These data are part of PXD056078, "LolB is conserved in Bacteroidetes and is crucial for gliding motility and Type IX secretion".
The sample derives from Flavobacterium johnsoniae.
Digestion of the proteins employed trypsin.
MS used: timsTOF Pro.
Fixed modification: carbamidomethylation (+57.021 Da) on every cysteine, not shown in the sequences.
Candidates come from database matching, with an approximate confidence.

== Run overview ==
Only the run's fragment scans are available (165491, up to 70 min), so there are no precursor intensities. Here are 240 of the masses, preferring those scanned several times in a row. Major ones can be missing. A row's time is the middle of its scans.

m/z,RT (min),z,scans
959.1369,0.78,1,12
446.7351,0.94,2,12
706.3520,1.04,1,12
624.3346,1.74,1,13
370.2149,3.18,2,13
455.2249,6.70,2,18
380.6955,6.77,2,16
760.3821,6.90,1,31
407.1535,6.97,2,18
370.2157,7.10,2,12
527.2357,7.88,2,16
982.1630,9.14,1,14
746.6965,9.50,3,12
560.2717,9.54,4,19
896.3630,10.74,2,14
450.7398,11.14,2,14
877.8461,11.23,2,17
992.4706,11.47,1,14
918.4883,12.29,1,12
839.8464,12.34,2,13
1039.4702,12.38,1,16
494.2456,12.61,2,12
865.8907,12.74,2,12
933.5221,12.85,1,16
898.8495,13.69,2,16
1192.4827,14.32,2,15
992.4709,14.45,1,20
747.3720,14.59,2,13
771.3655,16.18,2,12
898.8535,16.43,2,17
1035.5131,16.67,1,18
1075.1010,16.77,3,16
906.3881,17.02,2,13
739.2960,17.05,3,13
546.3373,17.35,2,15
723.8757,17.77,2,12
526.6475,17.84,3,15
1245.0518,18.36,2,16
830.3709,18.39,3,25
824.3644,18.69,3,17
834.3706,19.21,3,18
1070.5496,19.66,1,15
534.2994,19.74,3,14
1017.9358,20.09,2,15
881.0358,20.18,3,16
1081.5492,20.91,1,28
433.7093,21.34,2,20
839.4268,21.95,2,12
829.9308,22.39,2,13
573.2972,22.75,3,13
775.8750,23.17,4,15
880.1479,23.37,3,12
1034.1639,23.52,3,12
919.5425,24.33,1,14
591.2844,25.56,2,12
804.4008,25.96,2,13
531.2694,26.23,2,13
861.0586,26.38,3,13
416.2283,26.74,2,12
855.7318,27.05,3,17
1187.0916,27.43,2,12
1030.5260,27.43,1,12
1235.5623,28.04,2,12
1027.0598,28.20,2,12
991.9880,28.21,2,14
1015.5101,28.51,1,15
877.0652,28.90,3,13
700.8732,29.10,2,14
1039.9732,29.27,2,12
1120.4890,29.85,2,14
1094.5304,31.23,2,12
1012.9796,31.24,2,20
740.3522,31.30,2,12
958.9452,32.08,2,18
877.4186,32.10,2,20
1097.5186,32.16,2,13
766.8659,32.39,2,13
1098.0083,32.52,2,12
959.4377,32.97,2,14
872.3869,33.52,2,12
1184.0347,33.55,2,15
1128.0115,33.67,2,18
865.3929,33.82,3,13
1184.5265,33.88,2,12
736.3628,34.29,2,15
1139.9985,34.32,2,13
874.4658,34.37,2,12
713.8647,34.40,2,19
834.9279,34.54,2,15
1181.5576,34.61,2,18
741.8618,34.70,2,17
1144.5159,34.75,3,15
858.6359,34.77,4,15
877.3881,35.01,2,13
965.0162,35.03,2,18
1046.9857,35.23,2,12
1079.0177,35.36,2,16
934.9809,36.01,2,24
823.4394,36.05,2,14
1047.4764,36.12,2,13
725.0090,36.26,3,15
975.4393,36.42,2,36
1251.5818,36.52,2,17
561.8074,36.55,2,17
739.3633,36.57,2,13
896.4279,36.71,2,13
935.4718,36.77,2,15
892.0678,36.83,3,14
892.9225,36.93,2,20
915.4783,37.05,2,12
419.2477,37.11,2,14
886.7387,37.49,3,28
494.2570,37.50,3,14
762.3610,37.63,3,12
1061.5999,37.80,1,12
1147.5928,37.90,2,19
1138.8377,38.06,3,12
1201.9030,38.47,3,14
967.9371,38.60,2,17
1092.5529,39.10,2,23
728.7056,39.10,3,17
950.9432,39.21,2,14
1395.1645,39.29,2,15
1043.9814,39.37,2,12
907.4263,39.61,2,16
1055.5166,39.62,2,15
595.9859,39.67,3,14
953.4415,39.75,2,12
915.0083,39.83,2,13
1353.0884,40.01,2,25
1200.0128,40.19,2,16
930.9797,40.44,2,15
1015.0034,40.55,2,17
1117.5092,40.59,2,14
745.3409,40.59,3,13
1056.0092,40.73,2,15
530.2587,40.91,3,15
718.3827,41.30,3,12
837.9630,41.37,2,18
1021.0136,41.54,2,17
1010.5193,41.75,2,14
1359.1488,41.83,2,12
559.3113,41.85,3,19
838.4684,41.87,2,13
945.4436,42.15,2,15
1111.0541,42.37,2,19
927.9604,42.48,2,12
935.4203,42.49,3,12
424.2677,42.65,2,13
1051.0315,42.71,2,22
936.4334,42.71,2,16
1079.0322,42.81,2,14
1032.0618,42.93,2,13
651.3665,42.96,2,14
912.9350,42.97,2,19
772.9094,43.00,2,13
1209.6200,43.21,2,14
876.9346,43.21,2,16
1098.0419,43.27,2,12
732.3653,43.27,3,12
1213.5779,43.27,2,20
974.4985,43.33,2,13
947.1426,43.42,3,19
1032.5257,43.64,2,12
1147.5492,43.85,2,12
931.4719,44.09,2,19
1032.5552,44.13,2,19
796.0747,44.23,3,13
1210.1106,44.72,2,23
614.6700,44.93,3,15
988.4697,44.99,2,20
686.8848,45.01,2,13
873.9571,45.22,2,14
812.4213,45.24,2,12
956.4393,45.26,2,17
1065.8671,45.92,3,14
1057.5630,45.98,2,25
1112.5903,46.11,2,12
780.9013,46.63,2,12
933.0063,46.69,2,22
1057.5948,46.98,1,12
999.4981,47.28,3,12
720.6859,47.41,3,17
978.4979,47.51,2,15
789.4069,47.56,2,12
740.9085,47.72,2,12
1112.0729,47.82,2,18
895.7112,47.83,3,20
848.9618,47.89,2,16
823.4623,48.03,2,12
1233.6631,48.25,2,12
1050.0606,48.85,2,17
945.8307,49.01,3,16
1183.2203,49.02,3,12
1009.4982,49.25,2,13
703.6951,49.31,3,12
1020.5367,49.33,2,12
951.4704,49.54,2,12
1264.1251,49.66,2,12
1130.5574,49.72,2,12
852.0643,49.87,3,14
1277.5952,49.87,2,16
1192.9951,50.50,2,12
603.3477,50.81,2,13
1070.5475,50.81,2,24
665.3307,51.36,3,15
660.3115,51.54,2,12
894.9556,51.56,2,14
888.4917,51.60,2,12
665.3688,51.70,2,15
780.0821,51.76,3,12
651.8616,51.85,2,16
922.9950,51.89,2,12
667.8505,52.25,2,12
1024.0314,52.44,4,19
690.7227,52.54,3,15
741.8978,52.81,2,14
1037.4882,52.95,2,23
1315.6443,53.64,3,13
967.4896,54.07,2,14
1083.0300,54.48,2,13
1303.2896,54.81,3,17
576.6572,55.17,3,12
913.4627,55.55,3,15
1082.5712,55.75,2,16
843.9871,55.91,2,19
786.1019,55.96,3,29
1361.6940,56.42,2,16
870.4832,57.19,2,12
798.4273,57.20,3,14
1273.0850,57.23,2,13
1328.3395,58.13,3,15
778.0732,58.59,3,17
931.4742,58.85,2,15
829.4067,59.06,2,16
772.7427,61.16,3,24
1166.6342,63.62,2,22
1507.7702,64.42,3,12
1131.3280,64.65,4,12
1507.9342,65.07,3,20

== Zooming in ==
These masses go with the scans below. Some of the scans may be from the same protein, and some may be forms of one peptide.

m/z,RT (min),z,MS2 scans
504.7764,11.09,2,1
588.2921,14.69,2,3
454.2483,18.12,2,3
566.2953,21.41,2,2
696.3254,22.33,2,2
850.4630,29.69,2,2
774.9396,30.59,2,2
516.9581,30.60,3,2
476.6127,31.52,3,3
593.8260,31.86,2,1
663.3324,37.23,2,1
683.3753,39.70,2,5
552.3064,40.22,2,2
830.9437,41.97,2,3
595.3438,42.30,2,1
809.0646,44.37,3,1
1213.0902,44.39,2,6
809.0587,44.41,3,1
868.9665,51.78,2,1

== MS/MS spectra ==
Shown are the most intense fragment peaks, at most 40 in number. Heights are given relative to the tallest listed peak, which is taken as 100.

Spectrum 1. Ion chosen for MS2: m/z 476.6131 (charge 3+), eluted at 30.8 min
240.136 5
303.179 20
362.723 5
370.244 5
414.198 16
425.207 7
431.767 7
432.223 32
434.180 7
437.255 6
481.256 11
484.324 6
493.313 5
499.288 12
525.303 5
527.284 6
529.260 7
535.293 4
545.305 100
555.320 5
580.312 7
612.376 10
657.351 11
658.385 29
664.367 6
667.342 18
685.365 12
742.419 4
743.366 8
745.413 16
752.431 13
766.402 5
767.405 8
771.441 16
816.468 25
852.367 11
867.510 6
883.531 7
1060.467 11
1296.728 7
ID: IKQEIASIIEQR
Confidence in the match: confident
From: Histidinol-phosphate aminotransferase (hisC, A5FFY0)
Ion assignments: [(303.179, "y2"), (370.244, "b3"), (432.223, "y3"), (499.288, "b4"), (527.284, "y4-H2O"), (545.305, "y4"), (612.376, "b5"), (658.385, "y5"), (745.413, "y6"), (752.431, "b7-H2O"), (816.468, "y7"), (883.531, "b8"), (1296.728, "y11-H2O")]

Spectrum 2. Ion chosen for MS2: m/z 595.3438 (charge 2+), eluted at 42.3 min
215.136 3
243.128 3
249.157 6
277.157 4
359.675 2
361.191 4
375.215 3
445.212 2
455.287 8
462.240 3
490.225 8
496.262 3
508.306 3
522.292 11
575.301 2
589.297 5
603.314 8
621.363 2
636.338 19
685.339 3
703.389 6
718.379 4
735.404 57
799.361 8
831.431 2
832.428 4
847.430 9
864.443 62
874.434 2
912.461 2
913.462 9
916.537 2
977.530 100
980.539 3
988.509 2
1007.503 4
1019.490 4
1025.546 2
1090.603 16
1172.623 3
ID: VLLEVNFVEK
Confidence in the match: confident
From: Histidinol-phosphate aminotransferase (hisC, A5FFY0)
Ion assignments: [(455.287, "b4"), (522.292, "y4"), (636.338, "y5"), (718.379, "y6-NH3"), (735.404, "y6"), (864.443, "y7"), (977.530, "y8"), (1090.603, "y9")]

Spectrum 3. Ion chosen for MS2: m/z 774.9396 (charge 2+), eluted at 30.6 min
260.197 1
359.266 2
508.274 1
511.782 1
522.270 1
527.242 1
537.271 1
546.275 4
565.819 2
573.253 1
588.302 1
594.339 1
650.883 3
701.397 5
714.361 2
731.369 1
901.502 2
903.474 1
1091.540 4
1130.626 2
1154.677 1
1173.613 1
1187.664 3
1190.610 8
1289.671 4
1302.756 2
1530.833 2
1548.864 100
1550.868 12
ID: FTIGTKEENAVVIK
Confidence in the match: confident
From: Histidinol-phosphate aminotransferase (hisC, A5FFY0)
Ion assignments: [(260.197, "y2"), (359.266, "y3"), (537.271, "b10-H2O^2+"), (546.275, "b10^2+"), (565.819, "y10^2+"), (594.339, "y11^2+"), (650.883, "y12^2+"), (701.397, "y13^2+"), (901.502, "y8"), (1091.540, "b10"), (1130.626, "y10"), (1187.664, "y11"), (1190.610, "b11"), (1289.671, "b12"), (1548.864, "p")]

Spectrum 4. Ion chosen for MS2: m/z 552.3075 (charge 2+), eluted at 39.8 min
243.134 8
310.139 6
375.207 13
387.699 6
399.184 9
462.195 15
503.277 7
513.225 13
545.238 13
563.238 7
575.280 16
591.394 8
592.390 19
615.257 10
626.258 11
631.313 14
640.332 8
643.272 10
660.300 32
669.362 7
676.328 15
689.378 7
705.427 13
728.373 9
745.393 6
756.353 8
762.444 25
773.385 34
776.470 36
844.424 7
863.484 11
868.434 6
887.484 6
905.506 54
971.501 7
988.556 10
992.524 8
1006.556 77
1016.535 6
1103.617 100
ID: PTEANFILAK
Confidence in the match: confident
From: Histidinol-phosphate aminotransferase (hisC, A5FFY0)
Ion assignments: [(310.139, "b3-H2O"), (399.184, "b4"), (462.195, "internal EANF"), (513.225, "b5"), (591.394, "y5"), (643.272, "b6-NH3"), (660.300, "b6"), (705.427, "y6"), (756.353, "b7-NH3"), (773.385, "b7"), (776.470, "y7"), (887.484, "y8-H2O"), (905.506, "y8"), (988.556, "y9-H2O"), (1006.556, "y9")]

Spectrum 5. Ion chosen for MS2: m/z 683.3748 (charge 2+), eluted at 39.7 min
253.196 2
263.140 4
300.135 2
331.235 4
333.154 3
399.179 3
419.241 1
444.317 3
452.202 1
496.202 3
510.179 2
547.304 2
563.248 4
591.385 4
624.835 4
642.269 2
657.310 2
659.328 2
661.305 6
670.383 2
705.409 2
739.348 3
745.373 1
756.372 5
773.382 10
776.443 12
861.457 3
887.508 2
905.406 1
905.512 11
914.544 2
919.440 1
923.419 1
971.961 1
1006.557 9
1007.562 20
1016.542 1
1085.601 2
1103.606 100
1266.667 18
Compared with scan 4, this peptide measures about 262.13 Da heavier. Shared peaks include that scan's y5, y8 and y9.
ID: VYPTEANFILAK
Confidence in the match: confident
From: Histidinol-phosphate aminotransferase (hisC, A5FFY0)
Ion assignments: [(263.140, "b2"), (331.235, "y3"), (333.154, "internal ANF"), (444.317, "y4"), (591.385, "y5"), (624.835, "y11-H2O^2+"), (887.508, "y8-H2O"), (905.406, "b8-NH3"), (905.512, "y8"), (1006.557, "y9"), (1085.601, "y10-H2O"), (1103.606, "y10"), (1266.667, "y11")]

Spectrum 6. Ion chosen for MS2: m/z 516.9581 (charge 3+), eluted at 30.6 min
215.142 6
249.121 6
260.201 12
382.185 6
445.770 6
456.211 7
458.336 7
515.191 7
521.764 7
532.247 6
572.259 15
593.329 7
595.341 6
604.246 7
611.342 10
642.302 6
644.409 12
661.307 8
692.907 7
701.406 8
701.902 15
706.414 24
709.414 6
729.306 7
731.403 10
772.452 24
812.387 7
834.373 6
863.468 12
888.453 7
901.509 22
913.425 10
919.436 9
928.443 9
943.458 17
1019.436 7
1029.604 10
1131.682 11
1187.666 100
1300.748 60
The same neutral mass as scan 3, in a different charge state and at about the same time. Shared peaks include scan 3's y2, y8, y11 and y13^2+.
ID: FTIGTKEENAVVIK
Confidence in the match: confident
From: Histidinol-phosphate aminotransferase (hisC, A5FFY0)
Ion assignments: [(215.142, "internal TI"), (249.121, "b2"), (260.201, "y2"), (458.336, "y4"), (701.406, "y13^2+"), (772.452, "y7"), (888.453, "b8-H2O"), (901.509, "y8"), (1029.604, "y9"), (1187.666, "y11"), (1300.748, "y12")]

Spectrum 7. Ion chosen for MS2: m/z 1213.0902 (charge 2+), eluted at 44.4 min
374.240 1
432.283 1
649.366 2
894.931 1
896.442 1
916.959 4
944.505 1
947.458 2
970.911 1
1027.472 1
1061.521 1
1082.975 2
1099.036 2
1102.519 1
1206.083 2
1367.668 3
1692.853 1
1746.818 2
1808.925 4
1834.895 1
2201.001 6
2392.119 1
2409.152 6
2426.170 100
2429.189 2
ID: IIFLCSPNNPTGNSFSDESVVK
Confidence in the match: tentative
From: Histidinol-phosphate aminotransferase (hisC, A5FFY0), if the peptide is right
Ion assignments: [(374.240, "b3"), (432.283, "y4")]

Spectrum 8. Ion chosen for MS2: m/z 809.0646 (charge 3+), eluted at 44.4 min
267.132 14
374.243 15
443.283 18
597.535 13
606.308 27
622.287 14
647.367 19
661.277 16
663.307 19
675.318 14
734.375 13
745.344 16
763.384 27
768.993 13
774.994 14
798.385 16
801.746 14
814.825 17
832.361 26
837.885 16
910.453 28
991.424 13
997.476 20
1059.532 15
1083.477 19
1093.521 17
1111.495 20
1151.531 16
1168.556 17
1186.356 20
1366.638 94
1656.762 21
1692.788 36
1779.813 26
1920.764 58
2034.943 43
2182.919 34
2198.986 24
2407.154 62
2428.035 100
ID: IIFLCSPNNPTGNSFSDESVVK
Confidence in the match: fairly confident
From: Histidinol-phosphate aminotransferase (hisC, A5FFY0)
Ion assignments: [(374.243, "b3"), (647.367, "b5"), (675.318, "y13-NH3^2+"), (763.384, "y7"), (837.885, "y16-NH3^2+"), (910.453, "y8"), (997.476, "y9"), (1059.532, "b9"), (1093.521, "y10-H2O"), (1151.531, "y11-NH3"), (1168.556, "y11"), (1366.638, "y13"), (2034.943, "y19-NH3"), (2198.986, "y20")]

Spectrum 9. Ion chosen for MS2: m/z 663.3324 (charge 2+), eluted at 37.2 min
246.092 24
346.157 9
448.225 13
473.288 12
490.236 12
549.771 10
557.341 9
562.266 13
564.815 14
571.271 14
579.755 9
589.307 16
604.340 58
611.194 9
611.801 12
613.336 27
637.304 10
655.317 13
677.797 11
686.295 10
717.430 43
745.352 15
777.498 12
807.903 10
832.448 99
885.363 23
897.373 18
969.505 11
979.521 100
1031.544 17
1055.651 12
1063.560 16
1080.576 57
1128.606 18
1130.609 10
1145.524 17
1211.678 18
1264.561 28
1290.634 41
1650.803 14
ID: MNTFDINTITR
Confidence in the match: confident
From: Histidinol-phosphate aminotransferase (hisC, A5FFY0)
Ion assignments: [(246.092, "b2"), (589.307, "y10-NH3^2+"), (604.340, "y5"), (717.430, "y6"), (832.448, "y7"), (979.521, "y8"), (1063.560, "y9-NH3"), (1080.576, "y9")]

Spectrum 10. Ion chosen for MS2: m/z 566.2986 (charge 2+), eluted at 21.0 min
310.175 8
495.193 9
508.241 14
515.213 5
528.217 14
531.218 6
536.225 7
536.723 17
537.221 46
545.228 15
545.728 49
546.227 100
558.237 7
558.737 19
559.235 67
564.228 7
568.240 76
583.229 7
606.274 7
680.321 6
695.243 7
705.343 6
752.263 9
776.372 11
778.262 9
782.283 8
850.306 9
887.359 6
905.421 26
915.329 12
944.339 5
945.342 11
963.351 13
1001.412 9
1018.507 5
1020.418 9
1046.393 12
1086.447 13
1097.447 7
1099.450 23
ID: ILEAVDENTK
Confidence in the match: fairly confident
From: Histidinol-phosphate aminotransferase (hisC, A5FFY0)
Ion assignments: [(606.274, "y5"), (705.343, "y6"), (905.421, "y8"), (1018.507, "y9")]

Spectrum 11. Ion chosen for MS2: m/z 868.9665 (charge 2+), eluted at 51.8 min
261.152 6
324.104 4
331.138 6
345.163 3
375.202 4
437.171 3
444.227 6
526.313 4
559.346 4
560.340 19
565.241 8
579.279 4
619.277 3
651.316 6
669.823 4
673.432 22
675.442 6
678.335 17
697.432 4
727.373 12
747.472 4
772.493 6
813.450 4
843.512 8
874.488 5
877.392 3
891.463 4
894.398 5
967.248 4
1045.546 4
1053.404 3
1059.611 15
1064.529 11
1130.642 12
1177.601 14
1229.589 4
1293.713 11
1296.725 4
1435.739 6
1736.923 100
ID: LGICYASEAVISVLNK
Confidence in the match: confident
From: Histidinol-phosphate aminotransferase (hisC, A5FFY0)
Ion assignments: [(261.152, "y2"), (324.104, "internal CY"), (444.227, "b4"), (560.340, "y5"), (673.432, "y6"), (678.335, "b6"), (727.373, "y13^2+"), (772.493, "y7"), (894.398, "b8"), (1059.611, "y10"), (1064.529, "b10"), (1130.642, "y11"), (1177.601, "b11"), (1293.713, "y12"), (1435.739, "y13-H2O"), (1736.923, "p")]

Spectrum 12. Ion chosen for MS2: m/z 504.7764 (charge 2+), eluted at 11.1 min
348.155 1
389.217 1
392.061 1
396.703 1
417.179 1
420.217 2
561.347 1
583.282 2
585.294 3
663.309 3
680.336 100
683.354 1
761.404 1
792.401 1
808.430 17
ID: SLKPYSSAR
Confidence in the match: confident
From: Histidinol-phosphate aminotransferase (hisC, A5FFY0)
Ion assignments: [(348.155, "internal PYS"), (389.217, "internal KPY"), (420.217, "y4"), (583.282, "y5"), (663.309, "y6-NH3"), (680.336, "y6"), (808.430, "y7")]

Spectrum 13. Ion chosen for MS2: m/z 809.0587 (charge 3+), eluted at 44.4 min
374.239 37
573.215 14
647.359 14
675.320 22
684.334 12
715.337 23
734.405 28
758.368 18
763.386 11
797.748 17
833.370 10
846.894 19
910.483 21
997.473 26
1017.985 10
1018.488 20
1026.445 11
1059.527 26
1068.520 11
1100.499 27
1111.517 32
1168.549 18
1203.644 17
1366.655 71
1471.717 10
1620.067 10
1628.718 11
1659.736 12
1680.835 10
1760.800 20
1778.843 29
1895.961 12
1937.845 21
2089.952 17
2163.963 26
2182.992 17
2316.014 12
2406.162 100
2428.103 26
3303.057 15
Same precursor as scan 8 and at about the same time. Recurring here: scan 8's b3, b5, b9, y7, y9, y11 and y13.
ID: IIFLCSPNNPTGNSFSDESVVK
Confidence in the match: fairly confident
From: Histidinol-phosphate aminotransferase (hisC, A5FFY0)
Ion assignments: [(374.239, "b3"), (647.359, "b5"), (675.320, "y13-NH3^2+"), (734.405, "b6"), (763.386, "y7"), (997.473, "y9"), (1059.527, "b9"), (1111.517, "y10"), (1168.549, "y11"), (1366.655, "y13"), (1760.800, "y17-H2O"), (1778.843, "y17")]

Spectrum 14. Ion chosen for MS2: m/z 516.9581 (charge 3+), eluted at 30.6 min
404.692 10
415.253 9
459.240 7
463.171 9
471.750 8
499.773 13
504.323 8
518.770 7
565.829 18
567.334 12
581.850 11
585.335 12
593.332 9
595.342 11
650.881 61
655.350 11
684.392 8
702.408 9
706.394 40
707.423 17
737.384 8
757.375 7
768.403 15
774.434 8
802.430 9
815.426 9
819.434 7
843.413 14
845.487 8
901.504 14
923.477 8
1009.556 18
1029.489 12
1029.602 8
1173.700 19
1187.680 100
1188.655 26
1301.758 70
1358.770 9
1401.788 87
Same precursor as scan 6 and at about the same time. Shared peaks include that scan's y8, y9 and y11.
ID: FTIGTKEENAVVIK
Confidence in the match: fairly confident
From: Histidinol-phosphate aminotransferase (hisC, A5FFY0)
Ion assignments: [(565.829, "y10^2+"), (585.335, "y11-H2O^2+"), (650.881, "y12^2+"), (901.504, "y8"), (1029.602, "y9"), (1187.680, "y11")]

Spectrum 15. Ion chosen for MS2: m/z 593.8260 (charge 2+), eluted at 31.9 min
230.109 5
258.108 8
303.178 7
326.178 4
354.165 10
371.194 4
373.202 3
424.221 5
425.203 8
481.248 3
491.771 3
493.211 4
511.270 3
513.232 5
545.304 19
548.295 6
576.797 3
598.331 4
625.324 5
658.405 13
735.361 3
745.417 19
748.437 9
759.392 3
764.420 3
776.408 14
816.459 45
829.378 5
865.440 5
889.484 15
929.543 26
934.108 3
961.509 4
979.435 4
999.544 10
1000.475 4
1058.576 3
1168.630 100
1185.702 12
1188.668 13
Against scan 1, this peptide measures about 241.18 Da lighter. Recurring here: that scan's y2, y4, y6 and y7. Moved by the same mass: scan 1's b4 to 258.108 (b2 here), b5 to 371.194 (b3 here).
ID: QEIASIIEQR
Confidence in the match: confident
From: Histidinol-phosphate aminotransferase (hisC, A5FFY0)
Ion assignments: [(258.108, "b2"), (303.178, "y2"), (354.165, "b3-NH3"), (371.194, "b3"), (424.221, "b4-H2O"), (425.203, "b4-NH3"), (545.304, "y4"), (625.324, "b6-NH3"), (745.417, "y6"), (816.459, "y7"), (929.543, "y8"), (1058.576, "y9")]

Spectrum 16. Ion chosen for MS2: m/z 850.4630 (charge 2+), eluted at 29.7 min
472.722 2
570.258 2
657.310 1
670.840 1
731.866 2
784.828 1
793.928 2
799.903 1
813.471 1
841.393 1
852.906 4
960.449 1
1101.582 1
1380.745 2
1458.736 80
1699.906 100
ID: IKPPYNVNELTQQR
Confidence in the match: tentative
From: Histidinol-phosphate aminotransferase (hisC, A5FFY0), if the peptide is right
Ion assignments: [(793.928, "y13^2+"), (1101.582, "y9"), (1458.736, "y12"), (1699.906, "p")]

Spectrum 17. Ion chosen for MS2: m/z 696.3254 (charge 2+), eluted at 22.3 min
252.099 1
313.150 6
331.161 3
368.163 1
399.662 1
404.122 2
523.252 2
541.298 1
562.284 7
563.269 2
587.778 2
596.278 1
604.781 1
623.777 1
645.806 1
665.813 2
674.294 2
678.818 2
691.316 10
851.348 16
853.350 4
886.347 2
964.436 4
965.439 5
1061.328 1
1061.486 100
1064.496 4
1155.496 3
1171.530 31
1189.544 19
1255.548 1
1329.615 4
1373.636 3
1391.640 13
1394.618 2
ID: TTQPLCENCLR
Confidence in the match: confident
From: Histidinol-phosphate aminotransferase (hisC, A5FFY0)
Ion assignments: [(313.150, "b3-H2O"), (331.161, "b3"), (404.122, "internal CEN"), (541.298, "b5"), (645.806, "y10^2+"), (674.294, "y5-NH3"), (691.316, "y5"), (851.348, "y6"), (964.436, "y7"), (965.439, "y7 M+1"), (1061.486, "y8"), (1171.530, "y9-H2O"), (1189.544, "y9"), (1391.640, "p")]

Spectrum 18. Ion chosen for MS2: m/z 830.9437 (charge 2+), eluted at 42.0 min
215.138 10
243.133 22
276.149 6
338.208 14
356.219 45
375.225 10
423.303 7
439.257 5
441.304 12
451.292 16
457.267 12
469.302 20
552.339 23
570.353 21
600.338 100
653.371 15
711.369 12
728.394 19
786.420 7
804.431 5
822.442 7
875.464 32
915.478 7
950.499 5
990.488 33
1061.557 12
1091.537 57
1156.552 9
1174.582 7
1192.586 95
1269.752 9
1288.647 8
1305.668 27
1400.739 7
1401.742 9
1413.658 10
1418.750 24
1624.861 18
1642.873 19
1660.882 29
ID: EILLTTDFQPQVEK
Confidence in the match: confident
From: Histidinol-phosphate aminotransferase (hisC, A5FFY0)
Ion assignments: [(215.138, "a2"), (243.133, "b2"), (338.208, "b3-H2O"), (356.219, "b3"), (375.225, "y3"), (441.304, "a4"), (451.292, "b4-H2O"), (469.302, "b4"), (552.339, "b5-H2O"), (570.353, "b5"), (600.338, "y5"), (711.369, "y6-NH3"), (728.394, "y6"), (786.420, "b7"), (822.442, "p-NH3^2+"), (875.464, "y7"), (915.478, "b8-H2O"), (990.488, "y8"), (1061.557, "b9"), (1091.537, "y9"), (1174.582, "y10-H2O"), (1192.586, "y10"), (1288.647, "y11-NH3"), (1305.668, "y11"), (1400.739, "y12-H2O"), (1401.742, "y12-NH3"), (1418.750, "y12"), (1660.882, "p")]

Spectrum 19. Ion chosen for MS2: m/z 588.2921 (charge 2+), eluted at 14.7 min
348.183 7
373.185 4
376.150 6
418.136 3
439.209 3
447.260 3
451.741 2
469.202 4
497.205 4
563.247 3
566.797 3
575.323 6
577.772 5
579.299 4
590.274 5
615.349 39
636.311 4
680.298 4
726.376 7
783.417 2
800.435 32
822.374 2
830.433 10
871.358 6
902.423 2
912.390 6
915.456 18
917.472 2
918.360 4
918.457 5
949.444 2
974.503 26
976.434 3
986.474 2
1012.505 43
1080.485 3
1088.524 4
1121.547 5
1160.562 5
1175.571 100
ID: YPDPQQNSVK
Confidence in the match: confident
From: Histidinol-phosphate aminotransferase (hisC, A5FFY0)
Ion assignments: [(376.150, "b3"), (447.260, "y4"), (575.323, "y5"), (783.417, "y7-NH3"), (800.435, "y7"), (912.390, "b8-H2O"), (915.456, "y8"), (1012.505, "y9"), (1175.571, "p")]

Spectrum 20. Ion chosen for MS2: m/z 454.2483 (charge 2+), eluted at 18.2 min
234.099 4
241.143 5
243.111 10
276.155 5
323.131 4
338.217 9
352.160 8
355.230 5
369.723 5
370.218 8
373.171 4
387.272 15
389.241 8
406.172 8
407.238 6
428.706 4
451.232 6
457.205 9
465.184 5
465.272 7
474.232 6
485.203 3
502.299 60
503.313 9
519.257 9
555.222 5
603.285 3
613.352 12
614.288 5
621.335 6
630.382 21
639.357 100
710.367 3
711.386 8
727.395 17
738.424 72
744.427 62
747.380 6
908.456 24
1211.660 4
ID: YNQLIEK
Confidence in the match: confident
From: Histidinol-phosphate aminotransferase (hisC, A5FFY0)
Ion assignments: [(276.155, "y2"), (389.241, "y3"), (406.172, "b3"), (519.257, "b4"), (613.352, "y5-NH3"), (630.382, "y5"), (727.395, "y6-NH3"), (744.427, "y6")]
Another precursor seems to contribute: AVVHDVLR (2+, m/z 454.77): y3 387.272, b4 407.238, y4 502.299, b6 621.335, y5 639.357, y6 738.424

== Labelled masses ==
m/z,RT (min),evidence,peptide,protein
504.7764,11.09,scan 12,SLKPYSSAR,hisC
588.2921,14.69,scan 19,YPDPQQNSVK,hisC
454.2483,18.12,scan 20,YNQLIEK,hisC
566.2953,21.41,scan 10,ILEAVDENTK,hisC
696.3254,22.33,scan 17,TTQPLCENCLR,hisC
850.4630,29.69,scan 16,IKPPYNVNELTQQR (uncertain),"hisC, if the peptide is right"
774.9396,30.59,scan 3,FTIGTKEENAVVIK,hisC
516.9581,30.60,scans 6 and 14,FTIGTKEENAVVIK,hisC
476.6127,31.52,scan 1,IKQEIASIIEQR,hisC
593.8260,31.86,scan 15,QEIASIIEQR,hisC
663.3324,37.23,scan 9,MNTFDINTITR,hisC
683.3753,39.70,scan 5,VYPTEANFILAK,hisC
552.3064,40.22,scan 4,PTEANFILAK,hisC
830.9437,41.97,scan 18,EILLTTDFQPQVEK,hisC
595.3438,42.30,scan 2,VLLEVNFVEK,hisC
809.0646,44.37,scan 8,IIFLCSPNNPTGNSFSDESVVK,hisC
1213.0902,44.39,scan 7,IIFLCSPNNPTGNSFSDESVVK (uncertain),"hisC, if the peptide is right"
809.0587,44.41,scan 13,IIFLCSPNNPTGNSFSDESVVK,hisC
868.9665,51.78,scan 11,LGICYASEAVISVLNK,hisC

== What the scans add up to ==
- Scans 1, 2, 3, 4, 5, 6, 8, 9, 10, 11, 12, 13, 14, 15, 17, 18, 19 and 20: 15 peptides of Histidinol-phosphate aminotransferase (hisC, A5FFY0). These scans cover residues 1-11, 16-24, 52-61, 123-168, 219-234, 259-270, 276-297, 305-311 and 319-343 of its 349 residues. Scans 7 and 16 may belong here too.